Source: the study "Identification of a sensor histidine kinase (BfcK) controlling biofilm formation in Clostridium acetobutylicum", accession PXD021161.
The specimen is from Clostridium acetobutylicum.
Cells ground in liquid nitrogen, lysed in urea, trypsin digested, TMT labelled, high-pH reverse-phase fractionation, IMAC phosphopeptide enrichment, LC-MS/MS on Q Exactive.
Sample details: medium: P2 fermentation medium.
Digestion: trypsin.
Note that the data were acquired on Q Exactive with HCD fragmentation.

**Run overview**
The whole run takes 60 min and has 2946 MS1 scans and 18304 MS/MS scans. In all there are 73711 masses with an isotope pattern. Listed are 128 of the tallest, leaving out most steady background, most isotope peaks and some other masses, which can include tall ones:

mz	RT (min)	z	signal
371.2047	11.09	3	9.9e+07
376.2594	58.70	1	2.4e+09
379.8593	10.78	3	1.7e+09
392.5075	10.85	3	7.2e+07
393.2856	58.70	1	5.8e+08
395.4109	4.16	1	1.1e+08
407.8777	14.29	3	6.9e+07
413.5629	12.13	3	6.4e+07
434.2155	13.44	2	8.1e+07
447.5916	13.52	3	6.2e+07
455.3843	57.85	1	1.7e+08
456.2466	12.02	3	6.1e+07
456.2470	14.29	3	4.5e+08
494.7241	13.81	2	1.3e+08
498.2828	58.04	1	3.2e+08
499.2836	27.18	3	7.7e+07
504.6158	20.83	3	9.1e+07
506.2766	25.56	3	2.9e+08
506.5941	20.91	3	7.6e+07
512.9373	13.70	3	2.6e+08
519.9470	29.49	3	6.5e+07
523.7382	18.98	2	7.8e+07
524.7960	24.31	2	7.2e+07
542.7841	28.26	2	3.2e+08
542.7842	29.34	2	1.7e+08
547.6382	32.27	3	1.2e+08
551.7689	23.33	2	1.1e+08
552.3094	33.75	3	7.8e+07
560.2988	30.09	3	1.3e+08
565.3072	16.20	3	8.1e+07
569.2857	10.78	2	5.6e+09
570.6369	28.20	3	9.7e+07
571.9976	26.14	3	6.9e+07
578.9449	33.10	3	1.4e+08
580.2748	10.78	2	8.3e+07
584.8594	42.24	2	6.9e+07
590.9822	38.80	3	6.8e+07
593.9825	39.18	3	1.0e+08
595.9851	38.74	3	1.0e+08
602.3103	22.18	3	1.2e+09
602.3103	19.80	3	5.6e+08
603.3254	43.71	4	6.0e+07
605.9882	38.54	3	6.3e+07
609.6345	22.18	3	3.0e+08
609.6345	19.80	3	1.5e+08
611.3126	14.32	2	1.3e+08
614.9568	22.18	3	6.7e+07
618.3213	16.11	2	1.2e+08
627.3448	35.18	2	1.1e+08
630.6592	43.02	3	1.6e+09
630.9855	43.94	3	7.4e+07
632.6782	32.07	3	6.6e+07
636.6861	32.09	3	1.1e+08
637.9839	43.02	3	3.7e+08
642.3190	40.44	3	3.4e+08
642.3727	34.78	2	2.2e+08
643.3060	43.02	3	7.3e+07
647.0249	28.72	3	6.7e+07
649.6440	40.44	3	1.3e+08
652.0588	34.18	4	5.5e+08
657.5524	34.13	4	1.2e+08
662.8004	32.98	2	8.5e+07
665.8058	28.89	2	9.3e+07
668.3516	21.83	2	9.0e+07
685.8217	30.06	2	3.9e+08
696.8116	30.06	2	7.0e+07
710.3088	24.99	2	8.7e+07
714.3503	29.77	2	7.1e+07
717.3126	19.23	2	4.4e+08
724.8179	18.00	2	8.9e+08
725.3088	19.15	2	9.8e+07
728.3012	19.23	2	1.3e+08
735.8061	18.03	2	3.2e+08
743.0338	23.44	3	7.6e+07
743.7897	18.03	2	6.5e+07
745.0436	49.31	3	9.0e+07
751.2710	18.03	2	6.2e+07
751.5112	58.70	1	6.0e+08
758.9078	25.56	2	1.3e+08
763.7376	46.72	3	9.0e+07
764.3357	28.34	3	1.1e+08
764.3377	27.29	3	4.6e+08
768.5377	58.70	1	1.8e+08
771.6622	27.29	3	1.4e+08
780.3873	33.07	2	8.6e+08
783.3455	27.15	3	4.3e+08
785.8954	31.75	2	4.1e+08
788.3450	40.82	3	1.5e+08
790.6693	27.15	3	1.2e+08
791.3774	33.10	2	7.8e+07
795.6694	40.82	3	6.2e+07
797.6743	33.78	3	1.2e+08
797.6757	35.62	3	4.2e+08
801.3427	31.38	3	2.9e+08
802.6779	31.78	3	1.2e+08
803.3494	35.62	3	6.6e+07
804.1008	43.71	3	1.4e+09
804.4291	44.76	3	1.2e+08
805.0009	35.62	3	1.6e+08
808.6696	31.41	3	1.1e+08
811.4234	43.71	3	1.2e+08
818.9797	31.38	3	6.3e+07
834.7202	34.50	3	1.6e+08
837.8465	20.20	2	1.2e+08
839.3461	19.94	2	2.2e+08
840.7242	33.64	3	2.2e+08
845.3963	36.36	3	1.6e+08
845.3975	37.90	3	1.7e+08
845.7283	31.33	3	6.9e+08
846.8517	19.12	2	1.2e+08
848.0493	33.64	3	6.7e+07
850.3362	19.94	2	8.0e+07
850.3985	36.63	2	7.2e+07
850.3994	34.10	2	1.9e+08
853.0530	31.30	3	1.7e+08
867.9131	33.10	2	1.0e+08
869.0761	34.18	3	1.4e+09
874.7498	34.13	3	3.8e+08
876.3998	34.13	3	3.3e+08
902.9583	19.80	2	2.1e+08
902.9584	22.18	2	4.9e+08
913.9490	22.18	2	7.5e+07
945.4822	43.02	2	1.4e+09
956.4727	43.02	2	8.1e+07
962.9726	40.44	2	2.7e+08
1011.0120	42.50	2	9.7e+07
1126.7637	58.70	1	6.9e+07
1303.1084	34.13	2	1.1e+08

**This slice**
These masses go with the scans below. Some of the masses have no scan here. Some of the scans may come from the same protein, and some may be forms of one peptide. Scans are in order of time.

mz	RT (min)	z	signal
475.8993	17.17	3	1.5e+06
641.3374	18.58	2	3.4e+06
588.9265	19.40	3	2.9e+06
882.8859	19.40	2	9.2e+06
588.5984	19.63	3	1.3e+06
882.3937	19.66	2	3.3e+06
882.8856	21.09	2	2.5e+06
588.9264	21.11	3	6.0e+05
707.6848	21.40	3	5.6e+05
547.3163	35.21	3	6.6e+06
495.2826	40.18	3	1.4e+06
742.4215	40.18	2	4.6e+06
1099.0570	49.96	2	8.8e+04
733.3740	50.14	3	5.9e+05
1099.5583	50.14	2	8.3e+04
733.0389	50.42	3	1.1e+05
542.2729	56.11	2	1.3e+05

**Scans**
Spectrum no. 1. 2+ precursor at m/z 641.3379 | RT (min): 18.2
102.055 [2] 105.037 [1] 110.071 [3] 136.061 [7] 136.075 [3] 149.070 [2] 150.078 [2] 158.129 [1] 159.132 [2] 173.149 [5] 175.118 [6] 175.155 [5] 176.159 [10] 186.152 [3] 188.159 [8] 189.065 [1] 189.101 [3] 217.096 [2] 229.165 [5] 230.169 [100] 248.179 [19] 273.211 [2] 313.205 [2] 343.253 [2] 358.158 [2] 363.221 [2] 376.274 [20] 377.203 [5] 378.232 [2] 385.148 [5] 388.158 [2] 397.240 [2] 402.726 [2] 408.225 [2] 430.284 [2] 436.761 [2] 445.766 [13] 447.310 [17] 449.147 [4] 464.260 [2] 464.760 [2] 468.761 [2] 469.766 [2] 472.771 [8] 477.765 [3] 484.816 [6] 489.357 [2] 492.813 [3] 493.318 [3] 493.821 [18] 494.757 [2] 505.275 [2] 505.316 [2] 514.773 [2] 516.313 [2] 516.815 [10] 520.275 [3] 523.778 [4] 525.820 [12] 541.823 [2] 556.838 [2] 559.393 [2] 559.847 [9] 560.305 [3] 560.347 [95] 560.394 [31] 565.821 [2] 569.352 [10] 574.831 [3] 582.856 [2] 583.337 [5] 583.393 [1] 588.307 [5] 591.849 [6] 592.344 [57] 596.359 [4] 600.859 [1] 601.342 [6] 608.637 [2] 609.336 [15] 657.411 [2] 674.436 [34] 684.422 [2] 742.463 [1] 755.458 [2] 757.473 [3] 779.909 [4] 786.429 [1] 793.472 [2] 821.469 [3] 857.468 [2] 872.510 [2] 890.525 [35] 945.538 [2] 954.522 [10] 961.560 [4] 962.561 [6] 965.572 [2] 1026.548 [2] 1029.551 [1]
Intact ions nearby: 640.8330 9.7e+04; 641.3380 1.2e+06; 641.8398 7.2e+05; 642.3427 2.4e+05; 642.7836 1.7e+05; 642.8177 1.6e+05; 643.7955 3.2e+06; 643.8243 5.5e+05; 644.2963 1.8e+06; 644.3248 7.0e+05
Candidate: none found

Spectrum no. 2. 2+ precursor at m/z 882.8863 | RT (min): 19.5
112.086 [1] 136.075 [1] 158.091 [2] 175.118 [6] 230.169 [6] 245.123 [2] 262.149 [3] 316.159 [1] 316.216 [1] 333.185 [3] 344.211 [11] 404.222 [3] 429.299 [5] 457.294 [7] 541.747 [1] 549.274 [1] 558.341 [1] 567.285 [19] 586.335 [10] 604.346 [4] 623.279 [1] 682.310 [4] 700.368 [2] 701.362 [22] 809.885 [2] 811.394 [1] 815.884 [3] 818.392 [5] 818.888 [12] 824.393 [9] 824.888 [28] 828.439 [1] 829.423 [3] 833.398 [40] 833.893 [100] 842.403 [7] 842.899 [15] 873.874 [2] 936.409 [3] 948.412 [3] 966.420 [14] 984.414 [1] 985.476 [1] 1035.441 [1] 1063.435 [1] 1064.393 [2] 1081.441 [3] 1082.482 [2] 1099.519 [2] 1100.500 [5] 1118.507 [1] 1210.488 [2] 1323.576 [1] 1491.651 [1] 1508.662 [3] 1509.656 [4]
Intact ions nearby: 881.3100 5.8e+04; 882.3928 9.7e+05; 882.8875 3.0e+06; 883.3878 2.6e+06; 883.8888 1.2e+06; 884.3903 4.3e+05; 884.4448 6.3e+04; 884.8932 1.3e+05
Candidate: [TMT6plex]-NIEN[Deamidated]GASS[Phospho]DYAASR - 90%
From: Aspartokinase (CA_C0278, Q97MC0)
Peaks accounted for: imm(R-NH3) at 112.086; imm(Y) at 136.075; y_1-NH3+ at 158.091; y_1+ at 175.118; whole tag at 230.169; y_2-NH3+ at 245.123; y_2+ at 262.149; y_3-NH3+ at 316.159; a_1+ at 316.216; y_3+ at 333.185; b_1+ at 344.211; y_4+ at 404.222; a_2+ at 429.299; b_2+ at 457.294; y_5-H2O+ at 549.274; a_3+ at 558.341; y_5+ at 567.285; b_3+ at 586.335; y_6+ at 682.310; b_4+ at 701.362; b_6+ at 829.423; parent-H3PO4++ at 833.893; parent-H2O++ at 873.874; y_10-H3PO4+ at 966.420; b_8-H3PO4+ at 985.476; y_10+ at 1064.393; y_11-H3PO4+ at 1081.441; b_9-H3PO4+ at 1100.500; y_12-H3PO4+ at 1210.488; y_13-H3PO4+ at 1323.576

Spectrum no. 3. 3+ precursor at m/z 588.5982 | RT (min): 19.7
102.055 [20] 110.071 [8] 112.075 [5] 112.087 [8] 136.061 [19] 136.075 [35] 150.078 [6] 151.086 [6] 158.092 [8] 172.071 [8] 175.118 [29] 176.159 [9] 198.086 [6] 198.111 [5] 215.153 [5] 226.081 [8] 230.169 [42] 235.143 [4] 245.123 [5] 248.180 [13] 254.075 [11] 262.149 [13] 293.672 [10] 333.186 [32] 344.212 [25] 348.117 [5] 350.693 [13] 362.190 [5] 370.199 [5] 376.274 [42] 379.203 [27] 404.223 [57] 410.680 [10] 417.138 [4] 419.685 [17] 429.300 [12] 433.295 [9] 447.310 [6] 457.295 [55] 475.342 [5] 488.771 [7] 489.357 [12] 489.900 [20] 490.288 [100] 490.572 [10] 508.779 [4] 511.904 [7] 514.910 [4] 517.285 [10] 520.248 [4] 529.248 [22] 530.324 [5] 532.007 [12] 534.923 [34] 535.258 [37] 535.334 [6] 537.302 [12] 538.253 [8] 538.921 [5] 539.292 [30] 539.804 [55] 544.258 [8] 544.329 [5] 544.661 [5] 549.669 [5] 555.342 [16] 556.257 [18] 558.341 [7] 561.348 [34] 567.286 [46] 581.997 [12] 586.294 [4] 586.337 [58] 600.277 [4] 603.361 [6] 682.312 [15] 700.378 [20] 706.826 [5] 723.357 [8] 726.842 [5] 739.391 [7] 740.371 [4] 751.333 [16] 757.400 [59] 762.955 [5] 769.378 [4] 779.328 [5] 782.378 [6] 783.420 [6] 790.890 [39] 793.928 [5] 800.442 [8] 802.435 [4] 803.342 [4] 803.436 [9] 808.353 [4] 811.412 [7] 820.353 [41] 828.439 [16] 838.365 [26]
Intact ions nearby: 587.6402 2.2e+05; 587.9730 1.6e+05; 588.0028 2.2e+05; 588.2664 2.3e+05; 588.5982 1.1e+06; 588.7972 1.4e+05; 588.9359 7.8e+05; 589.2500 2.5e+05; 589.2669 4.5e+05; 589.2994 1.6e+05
Compared with scan 2, the neutral mass is about 0.99 Da lighter. Shared peaks include that scan's b_2+, b_3+, y_1+, y_2+, y_3+, y_4+, y_5+ and y_6+. Moved by the same mass: scan 2's b_4+ to 700.378, b_6+ to 828.439.
Candidate: [TMT6plex]-NIENGASS[Phospho]DYAASR - 90% / [TMT6plex]-NIENGAS[Phospho]SDYAASR - 5%
From: Aspartokinase (CA_C0278, Q97MC0)
Peaks accounted for (top candidate): imm(E) at 102.055; imm(R-NH3) at 112.087; imm(Y) at 136.075; y_1-NH3+ at 158.092; y_1+ at 175.118; whole tag at 230.169; y_2-NH3+ at 245.123; y_2+ at 262.149; y_3+ at 333.186; b_1+ at 344.212; y_4+ at 404.223; y_8-H3PO4++ at 419.685; a_2+ at 429.300; b_2+ at 457.295; a_3+ at 558.341; y_5+ at 567.286; b_3+ at 586.337; y_6+ at 682.312; b_4+ at 700.378; b_5-H2O+ at 739.391; b_5-NH3+ at 740.371; y_7-H3PO4+ at 751.333; b_5+ at 757.400; a_6+ at 800.442; b_6-NH3+ at 811.412; b_6+ at 828.439; y_8-H3PO4+ at 838.365

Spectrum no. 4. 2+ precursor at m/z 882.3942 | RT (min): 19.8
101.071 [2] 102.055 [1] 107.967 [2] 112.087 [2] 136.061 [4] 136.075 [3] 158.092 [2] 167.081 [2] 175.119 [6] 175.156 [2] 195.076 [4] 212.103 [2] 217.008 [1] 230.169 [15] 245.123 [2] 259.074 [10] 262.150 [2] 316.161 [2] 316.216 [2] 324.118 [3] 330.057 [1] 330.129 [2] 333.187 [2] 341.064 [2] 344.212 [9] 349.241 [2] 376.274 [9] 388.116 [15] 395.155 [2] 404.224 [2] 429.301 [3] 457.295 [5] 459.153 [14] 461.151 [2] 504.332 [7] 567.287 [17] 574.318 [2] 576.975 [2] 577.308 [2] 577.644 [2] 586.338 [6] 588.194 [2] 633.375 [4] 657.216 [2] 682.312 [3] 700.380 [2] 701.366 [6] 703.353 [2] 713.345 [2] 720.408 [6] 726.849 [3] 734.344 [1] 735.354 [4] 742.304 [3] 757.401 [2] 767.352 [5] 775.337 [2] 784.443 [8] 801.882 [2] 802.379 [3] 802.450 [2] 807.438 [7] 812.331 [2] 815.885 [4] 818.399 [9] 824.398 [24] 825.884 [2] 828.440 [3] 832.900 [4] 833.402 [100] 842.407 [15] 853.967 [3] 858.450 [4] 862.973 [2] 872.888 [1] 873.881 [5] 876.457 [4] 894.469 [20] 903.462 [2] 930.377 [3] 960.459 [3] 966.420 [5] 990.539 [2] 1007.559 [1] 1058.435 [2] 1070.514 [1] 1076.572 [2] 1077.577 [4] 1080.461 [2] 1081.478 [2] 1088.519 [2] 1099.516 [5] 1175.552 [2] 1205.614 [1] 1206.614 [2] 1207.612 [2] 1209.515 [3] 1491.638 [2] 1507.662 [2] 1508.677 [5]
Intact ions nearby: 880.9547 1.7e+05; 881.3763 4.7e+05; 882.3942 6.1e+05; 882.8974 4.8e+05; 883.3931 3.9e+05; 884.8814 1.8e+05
Same neutral mass as scan 3, in a different charge state and at about the same time. A modification may sit on another residue here, which would move the fragments between the two sites. Shared peaks include scan 3's b_5+, b_6+, y_1+, y_2+, y_3+, y_4+, y_5+ and y_6+.
Candidate: [TMT6plex]-NIENGAS[Phospho]SDYAASR - 50% / [TMT6plex]-NIENGASS[Phospho]DYAASR - 45%
From: Aspartokinase (CA_C0278, Q97MC0)
Peaks accounted for (top candidate): imm(E) at 102.055; imm(R-NH3) at 112.087; imm(Y) at 136.075; y_1-NH3+ at 158.092; y_1+ at 175.119; whole tag at 230.169; y_2-NH3+ at 245.123; y_2+ at 262.150; y_3-NH3+ at 316.161; a_1+ at 316.216; y_3+ at 333.187; b_1+ at 344.212; y_4+ at 404.224; a_2+ at 429.301; b_2+ at 457.295; y_5+ at 567.287; b_3+ at 586.338; y_6+ at 682.312; b_4+ at 700.380; b_5+ at 757.401; b_6+ at 828.440; parent-H3PO4++ at 833.402; parent-NH3++ at 873.881; y_10-H3PO4+ at 966.420; y_11-H3PO4+ at 1080.461; b_9-H3PO4+ at 1099.516; y_12-H3PO4+ at 1209.515

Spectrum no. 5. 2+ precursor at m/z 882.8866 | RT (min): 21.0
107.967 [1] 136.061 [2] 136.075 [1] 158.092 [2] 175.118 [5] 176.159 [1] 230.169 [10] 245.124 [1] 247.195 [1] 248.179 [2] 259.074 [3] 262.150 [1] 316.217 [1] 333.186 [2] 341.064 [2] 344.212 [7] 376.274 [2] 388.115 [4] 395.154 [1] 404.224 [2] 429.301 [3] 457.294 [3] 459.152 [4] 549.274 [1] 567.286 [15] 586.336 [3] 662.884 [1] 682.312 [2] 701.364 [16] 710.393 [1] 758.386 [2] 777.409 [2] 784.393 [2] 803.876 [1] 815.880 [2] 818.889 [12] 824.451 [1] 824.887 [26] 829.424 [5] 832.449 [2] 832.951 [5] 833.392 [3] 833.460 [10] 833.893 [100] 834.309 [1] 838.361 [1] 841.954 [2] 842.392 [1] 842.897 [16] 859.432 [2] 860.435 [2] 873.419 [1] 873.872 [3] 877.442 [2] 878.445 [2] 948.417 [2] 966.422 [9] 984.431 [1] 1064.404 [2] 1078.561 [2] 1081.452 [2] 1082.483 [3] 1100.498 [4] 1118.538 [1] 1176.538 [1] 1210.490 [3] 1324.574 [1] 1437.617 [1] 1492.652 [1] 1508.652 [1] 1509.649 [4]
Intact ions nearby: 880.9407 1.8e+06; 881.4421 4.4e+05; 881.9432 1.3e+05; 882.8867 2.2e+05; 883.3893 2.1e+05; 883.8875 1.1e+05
Same precursor as scan 2. A modification may sit on another residue here, which would move the fragments between the two sites. The peaks in common include scan 2's b_6+, y_1+, y_2+, y_3+, y_4+, y_5+, y_6+ and y_10+.
Candidate: [TMT6plex]-NIEN[Deamidated]GAS[Phospho]SDYAASR - 90%
From: Aspartokinase (CA_C0278, Q97MC0)
Peaks accounted for: imm(Y) at 136.075; y_1-NH3+ at 158.092; y_1+ at 175.118; whole tag at 230.169; y_2-NH3+ at 245.124; y_2+ at 262.150; a_1+ at 316.217; y_3+ at 333.186; b_1+ at 344.212; y_4+ at 404.224; a_2+ at 429.301; b_2+ at 457.294; y_5-H2O+ at 549.274; y_5+ at 567.286; b_3+ at 586.336; y_6+ at 682.312; b_4+ at 701.364; b_5+ at 758.386; b_6+ at 829.424; parent-H3PO4++ at 833.893; y_8-H3PO4+ at 838.361; parent-H2O++ at 873.872; y_10-H3PO4+ at 966.422; y_10+ at 1064.404; y_11-H3PO4+ at 1081.452; b_9-H3PO4+ at 1100.498; y_12-H3PO4+ at 1210.490

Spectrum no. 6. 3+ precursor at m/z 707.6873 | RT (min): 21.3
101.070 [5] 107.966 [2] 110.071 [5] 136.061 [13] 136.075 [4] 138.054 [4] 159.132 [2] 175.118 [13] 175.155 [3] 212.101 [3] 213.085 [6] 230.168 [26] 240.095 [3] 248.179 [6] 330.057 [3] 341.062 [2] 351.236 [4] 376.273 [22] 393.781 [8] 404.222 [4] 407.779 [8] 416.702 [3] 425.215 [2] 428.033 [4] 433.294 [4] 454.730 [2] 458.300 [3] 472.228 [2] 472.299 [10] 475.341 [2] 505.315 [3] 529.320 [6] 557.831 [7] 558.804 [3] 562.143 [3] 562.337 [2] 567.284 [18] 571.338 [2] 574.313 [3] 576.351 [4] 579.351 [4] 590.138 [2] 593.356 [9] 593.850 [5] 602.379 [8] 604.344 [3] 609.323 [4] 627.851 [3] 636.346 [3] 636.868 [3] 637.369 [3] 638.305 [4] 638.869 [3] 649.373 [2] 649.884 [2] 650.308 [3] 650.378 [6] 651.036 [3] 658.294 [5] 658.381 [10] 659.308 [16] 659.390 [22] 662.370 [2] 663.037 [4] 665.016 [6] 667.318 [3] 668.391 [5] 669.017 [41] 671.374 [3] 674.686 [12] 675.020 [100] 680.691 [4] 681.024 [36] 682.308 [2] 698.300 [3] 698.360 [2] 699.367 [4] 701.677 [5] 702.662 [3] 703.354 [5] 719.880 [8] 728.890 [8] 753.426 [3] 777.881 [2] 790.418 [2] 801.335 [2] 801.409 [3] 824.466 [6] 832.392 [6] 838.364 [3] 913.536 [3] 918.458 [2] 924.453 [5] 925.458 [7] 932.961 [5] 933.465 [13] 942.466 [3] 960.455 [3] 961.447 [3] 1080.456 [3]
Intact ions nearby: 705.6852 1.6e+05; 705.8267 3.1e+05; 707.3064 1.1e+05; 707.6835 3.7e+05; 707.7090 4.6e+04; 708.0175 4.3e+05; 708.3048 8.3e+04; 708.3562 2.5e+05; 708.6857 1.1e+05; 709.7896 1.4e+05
Compared with scan 3, this peptide measures about 357.27 Da heavier. Shared peaks include that scan's y_1+, y_4+, y_5+ and y_6+.
Candidate: [TMT6plex]-K[TMT6plex]NIENGASS[Phospho]DYAASR - 60% / [TMT6plex]-K[TMT6plex]NIENGAS[Phospho]SDYAASR - 35%
From: Aspartokinase (CA_C0278, Q97MC0)
Peaks accounted for (top candidate): imm(Y) at 136.075; y_1+ at 175.118; whole tag at 230.168; b_2++ at 351.236; y_4+ at 404.222; b_3++ at 407.779; b_4++ at 472.299; b_5++ at 529.320; b_6++ at 557.831; y_5+ at 567.284; b_7++ at 593.356; b_8++ at 636.868; b_8++ M+1 at 637.369; b_9-H3PO4++ at 671.374; parent-H3PO4+++ at 675.020; y_6+ at 682.308; parent-H2O+++ at 701.677; b_10-H3PO4++ at 728.890; b_10++ at 777.881; y_8-H3PO4+ at 838.364; y_11-H3PO4+ at 1080.456

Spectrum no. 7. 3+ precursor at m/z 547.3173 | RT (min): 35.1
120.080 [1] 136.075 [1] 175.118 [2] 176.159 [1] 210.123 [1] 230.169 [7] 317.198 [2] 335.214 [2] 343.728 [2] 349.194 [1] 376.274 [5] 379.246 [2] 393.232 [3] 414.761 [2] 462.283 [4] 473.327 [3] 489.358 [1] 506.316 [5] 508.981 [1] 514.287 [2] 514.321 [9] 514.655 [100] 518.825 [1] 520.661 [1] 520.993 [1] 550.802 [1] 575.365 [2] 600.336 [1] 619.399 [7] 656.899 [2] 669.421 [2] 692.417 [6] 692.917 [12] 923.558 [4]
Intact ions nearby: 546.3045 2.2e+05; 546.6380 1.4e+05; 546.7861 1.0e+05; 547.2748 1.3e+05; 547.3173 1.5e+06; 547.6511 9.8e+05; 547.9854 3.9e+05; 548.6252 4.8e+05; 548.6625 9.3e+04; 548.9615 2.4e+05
Candidate: [TMT6plex]-YIIPS[Phospho]APGK[TMT6plex]R - 99%
From: Aspartokinase (CA_C0278, Q97MC0)
Peaks accounted for: imm(Y) at 136.075; y_1+ at 175.118; whole tag at 230.169; y_4-NH3++ at 335.214; y_4++ at 343.728; y_5++ at 379.246; b_1+ at 393.232; y_7-H3PO4++ at 462.283; b_2+ at 506.316; parent-H3PO4+++ at 514.655; y_8-H3PO4++ at 518.825; y_9-H3PO4++ at 575.365; b_3+ at 619.399; y_4-NH3+ at 669.421; y_7-H3PO4+ at 923.558

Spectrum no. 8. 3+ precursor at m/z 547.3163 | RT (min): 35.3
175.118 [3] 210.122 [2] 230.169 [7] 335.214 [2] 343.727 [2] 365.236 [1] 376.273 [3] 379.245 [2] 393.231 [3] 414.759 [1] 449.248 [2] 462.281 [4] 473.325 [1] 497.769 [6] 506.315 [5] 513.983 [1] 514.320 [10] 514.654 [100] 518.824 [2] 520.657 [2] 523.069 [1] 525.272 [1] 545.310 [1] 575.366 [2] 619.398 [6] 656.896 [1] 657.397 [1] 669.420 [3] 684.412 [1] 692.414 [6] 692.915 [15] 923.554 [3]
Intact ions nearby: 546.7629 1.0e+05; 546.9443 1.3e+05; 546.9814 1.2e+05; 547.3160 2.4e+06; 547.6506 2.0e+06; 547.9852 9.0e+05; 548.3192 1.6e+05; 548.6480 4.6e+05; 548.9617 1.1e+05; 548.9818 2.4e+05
The same precursor as scan 7 and at about the same time. The peaks in common include scan 7's b_1+, b_2+, b_3+, y_1+, y_4++ and y_5++.
Candidate: [TMT6plex]-YIIPS[Phospho]APGK[TMT6plex]R - 99%
From: Aspartokinase (CA_C0278, Q97MC0)
Peaks accounted for: y_1+ at 175.118; whole tag at 230.169; y_4-NH3++ at 335.214; y_4++ at 343.727; a_1+ at 365.236; y_5++ at 379.245; b_1+ at 393.231; y_7-H3PO4++ at 462.281; b_2+ at 506.315; parent-H3PO4+++ at 514.654; y_8-H3PO4++ at 518.824; y_9-H3PO4++ at 575.366; b_3+ at 619.398; y_4-NH3+ at 669.420; y_7-H3PO4+ at 923.554

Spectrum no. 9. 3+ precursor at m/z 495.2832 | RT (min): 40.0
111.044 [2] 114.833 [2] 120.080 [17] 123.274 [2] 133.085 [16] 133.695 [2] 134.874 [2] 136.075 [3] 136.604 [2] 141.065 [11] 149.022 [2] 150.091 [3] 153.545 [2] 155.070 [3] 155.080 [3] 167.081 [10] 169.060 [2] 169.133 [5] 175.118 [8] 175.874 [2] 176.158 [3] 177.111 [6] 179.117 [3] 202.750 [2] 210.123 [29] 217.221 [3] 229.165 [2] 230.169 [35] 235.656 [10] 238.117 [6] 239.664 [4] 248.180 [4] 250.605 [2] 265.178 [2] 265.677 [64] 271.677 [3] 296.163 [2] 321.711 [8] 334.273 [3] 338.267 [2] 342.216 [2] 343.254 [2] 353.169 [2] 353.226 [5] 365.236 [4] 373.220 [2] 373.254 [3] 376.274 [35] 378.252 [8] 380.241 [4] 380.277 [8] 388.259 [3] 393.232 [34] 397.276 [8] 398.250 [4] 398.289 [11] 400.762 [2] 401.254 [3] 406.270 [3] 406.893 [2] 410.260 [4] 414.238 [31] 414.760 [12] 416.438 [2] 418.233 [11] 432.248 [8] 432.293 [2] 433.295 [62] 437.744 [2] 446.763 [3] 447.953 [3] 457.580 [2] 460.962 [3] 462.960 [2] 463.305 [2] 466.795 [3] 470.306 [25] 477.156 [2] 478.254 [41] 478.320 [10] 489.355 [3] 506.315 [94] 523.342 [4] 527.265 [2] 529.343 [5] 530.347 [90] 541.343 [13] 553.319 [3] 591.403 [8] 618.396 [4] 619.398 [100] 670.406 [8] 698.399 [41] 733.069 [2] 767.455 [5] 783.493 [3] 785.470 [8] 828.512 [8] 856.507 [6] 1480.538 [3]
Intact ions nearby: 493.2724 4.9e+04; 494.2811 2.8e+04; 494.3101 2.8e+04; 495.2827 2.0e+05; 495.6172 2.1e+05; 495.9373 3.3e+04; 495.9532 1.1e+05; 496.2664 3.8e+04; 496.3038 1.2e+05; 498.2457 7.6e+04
Relative to scan 8, the neutral mass is about 156.10 Da lighter. Shared peaks include scan 8's b_1+, b_2+ and b_3+. Moved by the same mass, divided by the ion's charge: scan 8's y_4++ to 265.677 (y_3++ here).
Candidate: [TMT6plex]-YIIPS[Phospho]APGK[TMT6plex] - 99%
From: Aspartokinase (CA_C0278, Q97MC0)
Peaks accounted for: imm(Y) at 136.075; internal-PG at 155.080; whole tag at 230.169; y_3++ at 265.677; a_1+ at 365.236; y_1+ at 376.274; b_1+ at 393.232; y_2+ at 433.295; a_2+ at 478.320; b_2+ at 506.315; y_3+ at 530.347; a_3+ at 591.403; b_3+ at 619.398; y_5-H3PO4+ at 670.406; y_6-H3PO4+ at 767.455; b_5-H3PO4+ at 785.470; b_6-H3PO4+ at 856.507

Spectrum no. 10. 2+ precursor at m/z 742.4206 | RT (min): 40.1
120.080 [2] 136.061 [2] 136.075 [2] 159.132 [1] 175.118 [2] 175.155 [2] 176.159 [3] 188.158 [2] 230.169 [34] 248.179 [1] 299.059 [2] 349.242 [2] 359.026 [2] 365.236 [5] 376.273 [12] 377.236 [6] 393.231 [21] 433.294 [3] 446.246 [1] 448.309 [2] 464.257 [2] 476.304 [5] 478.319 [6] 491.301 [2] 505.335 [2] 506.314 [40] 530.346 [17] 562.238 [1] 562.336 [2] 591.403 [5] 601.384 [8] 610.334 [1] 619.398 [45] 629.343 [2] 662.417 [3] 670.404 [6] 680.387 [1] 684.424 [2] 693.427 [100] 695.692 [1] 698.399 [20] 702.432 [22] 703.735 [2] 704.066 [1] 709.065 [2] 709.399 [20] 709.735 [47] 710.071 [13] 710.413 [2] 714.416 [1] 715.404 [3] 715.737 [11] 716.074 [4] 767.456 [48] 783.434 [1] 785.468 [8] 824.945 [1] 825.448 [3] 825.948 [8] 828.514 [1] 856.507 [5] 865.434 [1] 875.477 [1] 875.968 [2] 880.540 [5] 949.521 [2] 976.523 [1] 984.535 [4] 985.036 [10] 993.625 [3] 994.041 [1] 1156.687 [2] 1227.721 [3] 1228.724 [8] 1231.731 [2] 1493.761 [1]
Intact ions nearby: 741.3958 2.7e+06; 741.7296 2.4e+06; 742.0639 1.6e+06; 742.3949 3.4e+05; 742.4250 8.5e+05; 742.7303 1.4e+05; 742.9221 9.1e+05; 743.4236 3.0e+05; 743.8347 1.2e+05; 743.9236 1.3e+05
Same neutral mass as scan 9, at another charge and at about the same time. The peaks in common include that scan's b_1+, b_2+, b_3+, y_1+, y_2+ and y_3+.
Candidate: [TMT6plex]-YIIPS[Phospho]APGK[TMT6plex] - 99%
From: Aspartokinase (CA_C0278, Q97MC0)
Peaks accounted for: imm(Y) at 136.075; whole tag at 230.169; a_1+ at 365.236; y_1+ at 376.273; b_1+ at 393.231; y_2+ at 433.294; a_2+ at 478.319; b_2+ at 506.314; y_3+ at 530.346; a_3+ at 591.403; y_4+ at 601.384; b_3+ at 619.398; y_5-H3PO4+ at 670.404; parent-H3PO4++ at 693.427; y_6-H3PO4+ at 767.456; b_5-H3PO4+ at 785.468; b_6-H3PO4+ at 856.507; y_6+ at 865.434; y_7-H3PO4+ at 880.540; y_8-H3PO4+ at 993.625

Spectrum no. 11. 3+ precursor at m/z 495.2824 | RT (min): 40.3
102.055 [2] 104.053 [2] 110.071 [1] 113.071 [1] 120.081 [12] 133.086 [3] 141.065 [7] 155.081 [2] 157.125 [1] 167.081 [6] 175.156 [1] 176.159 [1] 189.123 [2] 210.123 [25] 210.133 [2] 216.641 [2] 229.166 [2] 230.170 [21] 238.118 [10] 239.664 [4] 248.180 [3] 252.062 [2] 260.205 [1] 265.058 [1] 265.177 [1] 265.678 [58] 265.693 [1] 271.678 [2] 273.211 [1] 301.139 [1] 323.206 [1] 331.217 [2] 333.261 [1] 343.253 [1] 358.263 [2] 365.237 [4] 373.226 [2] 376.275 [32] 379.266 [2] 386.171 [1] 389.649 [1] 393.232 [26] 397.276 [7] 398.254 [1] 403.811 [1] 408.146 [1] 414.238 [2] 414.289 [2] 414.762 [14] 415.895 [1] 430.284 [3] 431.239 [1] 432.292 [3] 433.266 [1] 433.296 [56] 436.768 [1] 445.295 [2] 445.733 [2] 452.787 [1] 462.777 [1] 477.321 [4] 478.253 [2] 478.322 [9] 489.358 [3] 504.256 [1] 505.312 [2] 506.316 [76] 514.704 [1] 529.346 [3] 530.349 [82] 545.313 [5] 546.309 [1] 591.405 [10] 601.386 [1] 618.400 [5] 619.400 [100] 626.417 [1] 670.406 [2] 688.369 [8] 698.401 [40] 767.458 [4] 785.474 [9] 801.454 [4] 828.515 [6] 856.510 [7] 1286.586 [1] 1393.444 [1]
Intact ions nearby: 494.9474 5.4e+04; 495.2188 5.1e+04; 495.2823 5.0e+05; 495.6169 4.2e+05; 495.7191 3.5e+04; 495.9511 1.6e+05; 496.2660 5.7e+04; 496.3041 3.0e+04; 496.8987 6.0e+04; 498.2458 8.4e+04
The same neutral mass as scan 10, in a different charge state and at about the same time. Shared peaks include that scan's b_1+, b_2+, b_3+, y_1+, y_2+, y_3+ and y_4+.
Candidate: [TMT6plex]-YIIPS[Phospho]APGK[TMT6plex] - 99%
From: Aspartokinase (CA_C0278, Q97MC0)
Peaks accounted for: internal-PG at 155.081; whole tag at 230.170; internal-PS[Phospho] at 265.058; y_3++ at 265.678; y_1-H2O+ at 358.263; a_1+ at 365.237; y_1+ at 376.275; b_1+ at 393.232; y_2+ at 433.296; a_2+ at 478.322; b_2+ at 506.316; y_3+ at 530.349; y_8++ at 546.309; a_3+ at 591.405; y_4+ at 601.386; b_3+ at 619.400; y_5-H3PO4+ at 670.406; y_6-H3PO4+ at 767.458; b_5-H3PO4+ at 785.474; b_6-H3PO4+ at 856.510

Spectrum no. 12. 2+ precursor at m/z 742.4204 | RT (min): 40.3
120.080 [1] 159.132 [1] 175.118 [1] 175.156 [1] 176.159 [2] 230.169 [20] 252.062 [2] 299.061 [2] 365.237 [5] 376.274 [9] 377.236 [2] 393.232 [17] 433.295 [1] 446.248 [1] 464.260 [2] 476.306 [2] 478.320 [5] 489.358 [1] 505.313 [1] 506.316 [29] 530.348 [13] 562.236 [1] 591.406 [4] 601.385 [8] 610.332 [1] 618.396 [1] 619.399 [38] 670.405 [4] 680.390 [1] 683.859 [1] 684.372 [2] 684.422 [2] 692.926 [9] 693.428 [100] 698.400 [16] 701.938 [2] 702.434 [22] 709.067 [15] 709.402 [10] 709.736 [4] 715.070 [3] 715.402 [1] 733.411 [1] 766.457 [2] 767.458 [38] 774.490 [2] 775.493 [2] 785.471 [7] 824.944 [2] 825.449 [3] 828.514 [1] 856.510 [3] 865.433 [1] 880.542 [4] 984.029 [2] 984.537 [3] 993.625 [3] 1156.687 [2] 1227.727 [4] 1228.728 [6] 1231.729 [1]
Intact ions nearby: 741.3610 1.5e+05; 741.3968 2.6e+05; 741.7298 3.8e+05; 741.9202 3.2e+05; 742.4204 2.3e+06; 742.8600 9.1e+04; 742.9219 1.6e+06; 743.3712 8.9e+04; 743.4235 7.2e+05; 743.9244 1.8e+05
Same precursor as scan 10 and at about the same time. Recurring here: that scan's b_1+, b_2+, b_3+, y_1+, y_2+, y_3+, y_4+ and y_6+.
Candidate: [TMT6plex]-YIIPS[Phospho]APGK[TMT6plex] - 99%
From: Aspartokinase (CA_C0278, Q97MC0)
Peaks accounted for: whole tag at 230.169; a_1+ at 365.237; y_1+ at 376.274; b_1+ at 393.232; y_2+ at 433.295; a_2+ at 478.320; b_2+ at 506.316; y_3+ at 530.348; a_3+ at 591.406; y_4+ at 601.385; b_3+ at 619.399; y_5-H3PO4+ at 670.405; parent-H3PO4++ at 693.428; parent-H2O++ at 733.411; y_6-H3PO4+ at 767.458; b_5-H3PO4+ at 785.471; b_6-H3PO4+ at 856.510; y_6+ at 865.433; y_7-H3PO4+ at 880.542; y_8-H3PO4+ at 993.625

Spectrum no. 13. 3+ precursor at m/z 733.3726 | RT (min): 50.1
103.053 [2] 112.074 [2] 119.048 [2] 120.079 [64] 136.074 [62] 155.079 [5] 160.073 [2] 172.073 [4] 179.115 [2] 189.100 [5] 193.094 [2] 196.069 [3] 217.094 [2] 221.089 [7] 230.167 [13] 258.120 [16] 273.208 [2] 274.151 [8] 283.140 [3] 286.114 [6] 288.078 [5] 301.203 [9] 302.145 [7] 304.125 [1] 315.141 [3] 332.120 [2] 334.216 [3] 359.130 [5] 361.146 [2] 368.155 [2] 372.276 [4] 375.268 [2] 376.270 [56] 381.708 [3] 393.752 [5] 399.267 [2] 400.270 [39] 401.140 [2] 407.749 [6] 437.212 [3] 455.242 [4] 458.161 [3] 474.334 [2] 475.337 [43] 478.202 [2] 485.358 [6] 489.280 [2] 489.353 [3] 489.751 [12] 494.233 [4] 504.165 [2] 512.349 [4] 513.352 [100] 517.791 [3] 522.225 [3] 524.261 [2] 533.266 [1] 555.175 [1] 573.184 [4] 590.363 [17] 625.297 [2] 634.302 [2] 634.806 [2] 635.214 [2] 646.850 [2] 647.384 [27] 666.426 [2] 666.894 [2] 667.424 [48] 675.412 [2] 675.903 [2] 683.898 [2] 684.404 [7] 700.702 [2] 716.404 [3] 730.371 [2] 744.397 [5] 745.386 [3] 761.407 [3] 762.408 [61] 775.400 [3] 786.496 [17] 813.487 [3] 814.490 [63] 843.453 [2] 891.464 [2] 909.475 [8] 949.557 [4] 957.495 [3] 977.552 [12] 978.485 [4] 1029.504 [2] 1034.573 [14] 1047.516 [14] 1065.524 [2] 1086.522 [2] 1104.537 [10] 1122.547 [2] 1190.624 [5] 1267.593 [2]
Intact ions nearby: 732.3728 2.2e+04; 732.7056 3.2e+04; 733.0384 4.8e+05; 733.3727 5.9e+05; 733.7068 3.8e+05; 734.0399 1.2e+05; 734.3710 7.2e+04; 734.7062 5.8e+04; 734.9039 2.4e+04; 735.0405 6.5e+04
Candidate: [TMT6plex]-AVIPGFYGS[Phospho]SFN[Deamidated]GDVK[TMT6plex] at M+1 - 90%
From: Aspartokinase (CA_C0278, Q97MC0)
Peaks accounted for: imm(F) at 120.079; imm(Y) at 136.074; internal-PG at 155.079; internal-YG-CO at 193.094; internal-YG at 221.089; whole tag at 230.167; a_1+ at 273.208; internal-N[Deamidated]GD at 288.078; b_1+ at 301.203; internal-PGF at 302.145; internal-GFY at 368.155; a_2+ at 372.276; y_1+ at 376.270; y_5++ at 381.708; b_2+ at 400.270; y_6++ at 455.242; y_2+ at 475.337; a_3+ at 485.358; y_7-H2O++ at 489.751; b_3+ at 513.352; internal-PGFYG at 522.225; y_8-H3PO4++ at 533.266; y_3+ at 590.363; y_4+ at 647.384; b_5+ at 667.424; y_5-H2O+ at 744.397; y_5-NH3+ at 745.386; y_5+ at 762.408; a_6+ at 786.496; b_6+ at 814.490; y_6-H2O+ at 891.464; y_6+ at 909.475; a_7+ at 949.557; b_7+ at 977.552; b_8+ at 1034.573; y_8-H3PO4+ at 1065.524; y_9-H3PO4+ at 1122.547; b_10-H3PO4+ at 1190.624

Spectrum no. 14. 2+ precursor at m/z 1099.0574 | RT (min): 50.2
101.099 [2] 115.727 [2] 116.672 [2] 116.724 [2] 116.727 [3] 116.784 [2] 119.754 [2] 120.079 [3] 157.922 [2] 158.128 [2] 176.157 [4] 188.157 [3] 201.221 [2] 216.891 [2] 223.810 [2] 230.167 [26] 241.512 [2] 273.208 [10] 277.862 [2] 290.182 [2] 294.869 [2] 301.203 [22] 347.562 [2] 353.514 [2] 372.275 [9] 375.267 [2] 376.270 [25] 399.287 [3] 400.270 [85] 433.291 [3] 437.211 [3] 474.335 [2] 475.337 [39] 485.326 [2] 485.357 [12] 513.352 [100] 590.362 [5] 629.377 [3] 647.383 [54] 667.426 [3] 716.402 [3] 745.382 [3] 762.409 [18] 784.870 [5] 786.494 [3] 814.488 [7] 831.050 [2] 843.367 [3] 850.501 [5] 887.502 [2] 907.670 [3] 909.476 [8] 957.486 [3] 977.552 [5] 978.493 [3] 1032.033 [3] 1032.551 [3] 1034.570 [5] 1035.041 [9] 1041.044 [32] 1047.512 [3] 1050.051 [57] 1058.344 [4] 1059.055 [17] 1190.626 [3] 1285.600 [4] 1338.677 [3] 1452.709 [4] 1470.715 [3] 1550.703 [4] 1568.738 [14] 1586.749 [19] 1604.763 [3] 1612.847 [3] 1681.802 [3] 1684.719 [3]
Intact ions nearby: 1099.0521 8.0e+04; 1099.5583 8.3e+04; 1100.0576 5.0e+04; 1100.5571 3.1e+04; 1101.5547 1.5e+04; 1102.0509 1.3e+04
Candidate: [TMT6plex]-AVIPGFYGS[Phospho]SFN[Deamidated]GDVK[TMT6plex] - 90%
From: Aspartokinase (CA_C0278, Q97MC0)
Peaks accounted for: imm(F) at 120.079; whole tag at 230.167; a_1+ at 273.208; b_1+ at 301.203; a_2+ at 372.275; y_1+ at 376.270; b_2+ at 400.270; y_2+ at 475.337; a_3+ at 485.357; b_3+ at 513.352; y_3+ at 590.362; y_4-H2O+ at 629.377; y_4+ at 647.383; b_5+ at 667.426; y_5-NH3+ at 745.382; y_5+ at 762.409; a_6+ at 786.494; b_6+ at 814.488; y_6+ at 909.476; b_7+ at 977.552; y_7-H2O+ at 978.493; b_8+ at 1034.570; parent-H3PO4++ at 1050.051; b_10-H3PO4+ at 1190.626; y_10-H3PO4+ at 1285.600; b_12-H3PO4+ at 1452.709; b_12+ at 1550.703; y_13-H3PO4+ at 1586.749; y_13+ at 1684.719

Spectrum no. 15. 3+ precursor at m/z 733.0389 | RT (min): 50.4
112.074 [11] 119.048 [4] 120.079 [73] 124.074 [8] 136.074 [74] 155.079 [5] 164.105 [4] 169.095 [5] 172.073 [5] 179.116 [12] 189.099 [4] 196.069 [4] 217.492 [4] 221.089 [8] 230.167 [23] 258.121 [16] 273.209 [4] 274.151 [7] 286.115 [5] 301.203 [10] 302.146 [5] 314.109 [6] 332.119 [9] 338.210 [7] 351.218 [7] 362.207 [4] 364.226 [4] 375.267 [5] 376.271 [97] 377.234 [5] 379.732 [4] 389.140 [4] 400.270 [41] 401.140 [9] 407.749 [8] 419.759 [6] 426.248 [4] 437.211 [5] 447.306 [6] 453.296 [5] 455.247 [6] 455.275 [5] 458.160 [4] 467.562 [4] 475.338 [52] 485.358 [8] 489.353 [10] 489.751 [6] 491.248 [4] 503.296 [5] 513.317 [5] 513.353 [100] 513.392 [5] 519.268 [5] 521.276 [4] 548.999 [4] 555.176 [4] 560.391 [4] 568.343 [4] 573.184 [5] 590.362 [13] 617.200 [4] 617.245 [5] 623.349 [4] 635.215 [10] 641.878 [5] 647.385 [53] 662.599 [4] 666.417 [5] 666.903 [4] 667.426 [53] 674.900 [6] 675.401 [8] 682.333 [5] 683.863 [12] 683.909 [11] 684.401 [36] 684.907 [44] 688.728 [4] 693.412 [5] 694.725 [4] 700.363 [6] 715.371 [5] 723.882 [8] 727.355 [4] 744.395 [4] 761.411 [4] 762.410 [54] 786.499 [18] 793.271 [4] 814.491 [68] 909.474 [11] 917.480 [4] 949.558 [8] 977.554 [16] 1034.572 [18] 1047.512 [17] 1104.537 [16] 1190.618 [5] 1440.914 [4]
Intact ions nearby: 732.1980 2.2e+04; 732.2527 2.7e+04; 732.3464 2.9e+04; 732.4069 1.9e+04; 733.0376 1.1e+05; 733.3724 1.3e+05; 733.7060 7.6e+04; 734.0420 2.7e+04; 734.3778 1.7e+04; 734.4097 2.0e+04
Same neutral mass as scan 14, in a different charge state and at about the same time. The peaks in common include that scan's b_7+, b_8+, y_1+, y_2+, y_3+, y_4+, y_5+ and y_6+.
Candidate: [TMT6plex]-AVIPGFYGS[Phospho]SFN[Deamidated]GDVK[TMT6plex] - 90%
From: Aspartokinase (CA_C0278, Q97MC0)
Peaks accounted for: imm(F) at 120.079; imm(Y) at 136.074; internal-PG at 155.079; internal-YG at 221.089; whole tag at 230.167; a_1+ at 273.209; b_1+ at 301.203; internal-PGF at 302.146; y_1+ at 376.271; b_2+ at 400.270; y_6++ at 455.247; y_2+ at 475.338; a_3+ at 485.358; y_7-H2O++ at 489.751; b_3+ at 513.353; y_3+ at 590.362; y_4+ at 647.385; b_5+ at 667.426; parent-H3PO4+++ at 700.363; parent-NH3+++ at 727.355; y_5-H2O+ at 744.395; y_5+ at 762.410; a_6+ at 786.499; b_6+ at 814.491; y_6+ at 909.474; a_7+ at 949.558; b_7+ at 977.554; b_8+ at 1034.572; b_10-H3PO4+ at 1190.618

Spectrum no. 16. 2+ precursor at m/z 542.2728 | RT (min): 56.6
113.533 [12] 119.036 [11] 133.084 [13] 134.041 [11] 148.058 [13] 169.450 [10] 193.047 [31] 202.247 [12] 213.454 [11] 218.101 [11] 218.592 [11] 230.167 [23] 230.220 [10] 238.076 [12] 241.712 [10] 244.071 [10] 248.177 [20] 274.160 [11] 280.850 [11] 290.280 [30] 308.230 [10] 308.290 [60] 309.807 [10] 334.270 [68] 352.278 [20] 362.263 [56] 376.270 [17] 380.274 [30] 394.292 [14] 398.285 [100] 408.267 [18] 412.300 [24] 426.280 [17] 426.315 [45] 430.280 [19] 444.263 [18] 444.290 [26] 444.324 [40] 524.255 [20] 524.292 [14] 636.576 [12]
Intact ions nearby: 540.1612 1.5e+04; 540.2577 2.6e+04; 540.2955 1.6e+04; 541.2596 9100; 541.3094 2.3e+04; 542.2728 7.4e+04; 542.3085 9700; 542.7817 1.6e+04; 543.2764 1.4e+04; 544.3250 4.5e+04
Candidate: no peptide assigned

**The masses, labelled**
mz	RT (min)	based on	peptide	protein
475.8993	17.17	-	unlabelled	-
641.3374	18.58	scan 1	unlabelled	-
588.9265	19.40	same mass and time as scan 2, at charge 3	[TMT6plex]-NIEN[Deamidated]GASS[Phospho]DYAASR	Aspartokinase (Q97MC0)
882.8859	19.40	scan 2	[TMT6plex]-NIEN[Deamidated]GASS[Phospho]DYAASR	Aspartokinase (Q97MC0)
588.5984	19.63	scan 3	[TMT6plex]-NIENGASS[Phospho]DYAASR (site uncertain)	Aspartokinase (Q97MC0)
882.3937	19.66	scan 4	[TMT6plex]-NIENGAS[Phospho]SDYAASR (site uncertain)	Aspartokinase (Q97MC0)
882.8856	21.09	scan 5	[TMT6plex]-NIEN[Deamidated]GAS[Phospho]SDYAASR	Aspartokinase (Q97MC0)
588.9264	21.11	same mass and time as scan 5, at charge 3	[TMT6plex]-NIEN[Deamidated]GAS[Phospho]SDYAASR	Aspartokinase (Q97MC0)
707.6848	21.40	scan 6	[TMT6plex]-K[TMT6plex]NIENGASS[Phospho]DYAASR (site uncertain)	Aspartokinase (Q97MC0)
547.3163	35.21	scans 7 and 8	[TMT6plex]-YIIPS[Phospho]APGK[TMT6plex]R	Aspartokinase (Q97MC0)
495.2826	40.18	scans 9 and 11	[TMT6plex]-YIIPS[Phospho]APGK[TMT6plex]	Aspartokinase (Q97MC0)
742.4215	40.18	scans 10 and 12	[TMT6plex]-YIIPS[Phospho]APGK[TMT6plex]	Aspartokinase (Q97MC0)
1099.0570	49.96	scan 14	[TMT6plex]-AVIPGFYGS[Phospho]SFN[Deamidated]GDVK[TMT6plex]	Aspartokinase (Q97MC0)
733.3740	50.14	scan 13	[TMT6plex]-AVIPGFYGS[Phospho]SFN[Deamidated]GDVK[TMT6plex] at M+1	Aspartokinase (Q97MC0)
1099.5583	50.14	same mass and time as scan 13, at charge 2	[TMT6plex]-AVIPGFYGS[Phospho]SFN[Deamidated]GDVK[TMT6plex] at M+1	Aspartokinase (Q97MC0)
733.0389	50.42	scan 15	[TMT6plex]-AVIPGFYGS[Phospho]SFN[Deamidated]GDVK[TMT6plex]	Aspartokinase (Q97MC0)
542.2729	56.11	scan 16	unlabelled	-

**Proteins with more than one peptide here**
- Scans 2, 3, 4, 5, 6, 7, 8, 9, 10, 11, 12, 13, 14 and 15: 5 peptides of Aspartokinase (CA_C0278, Q97MC0). These scans cover residues 34-43, 100-114 and 165-180 of its 437 residues.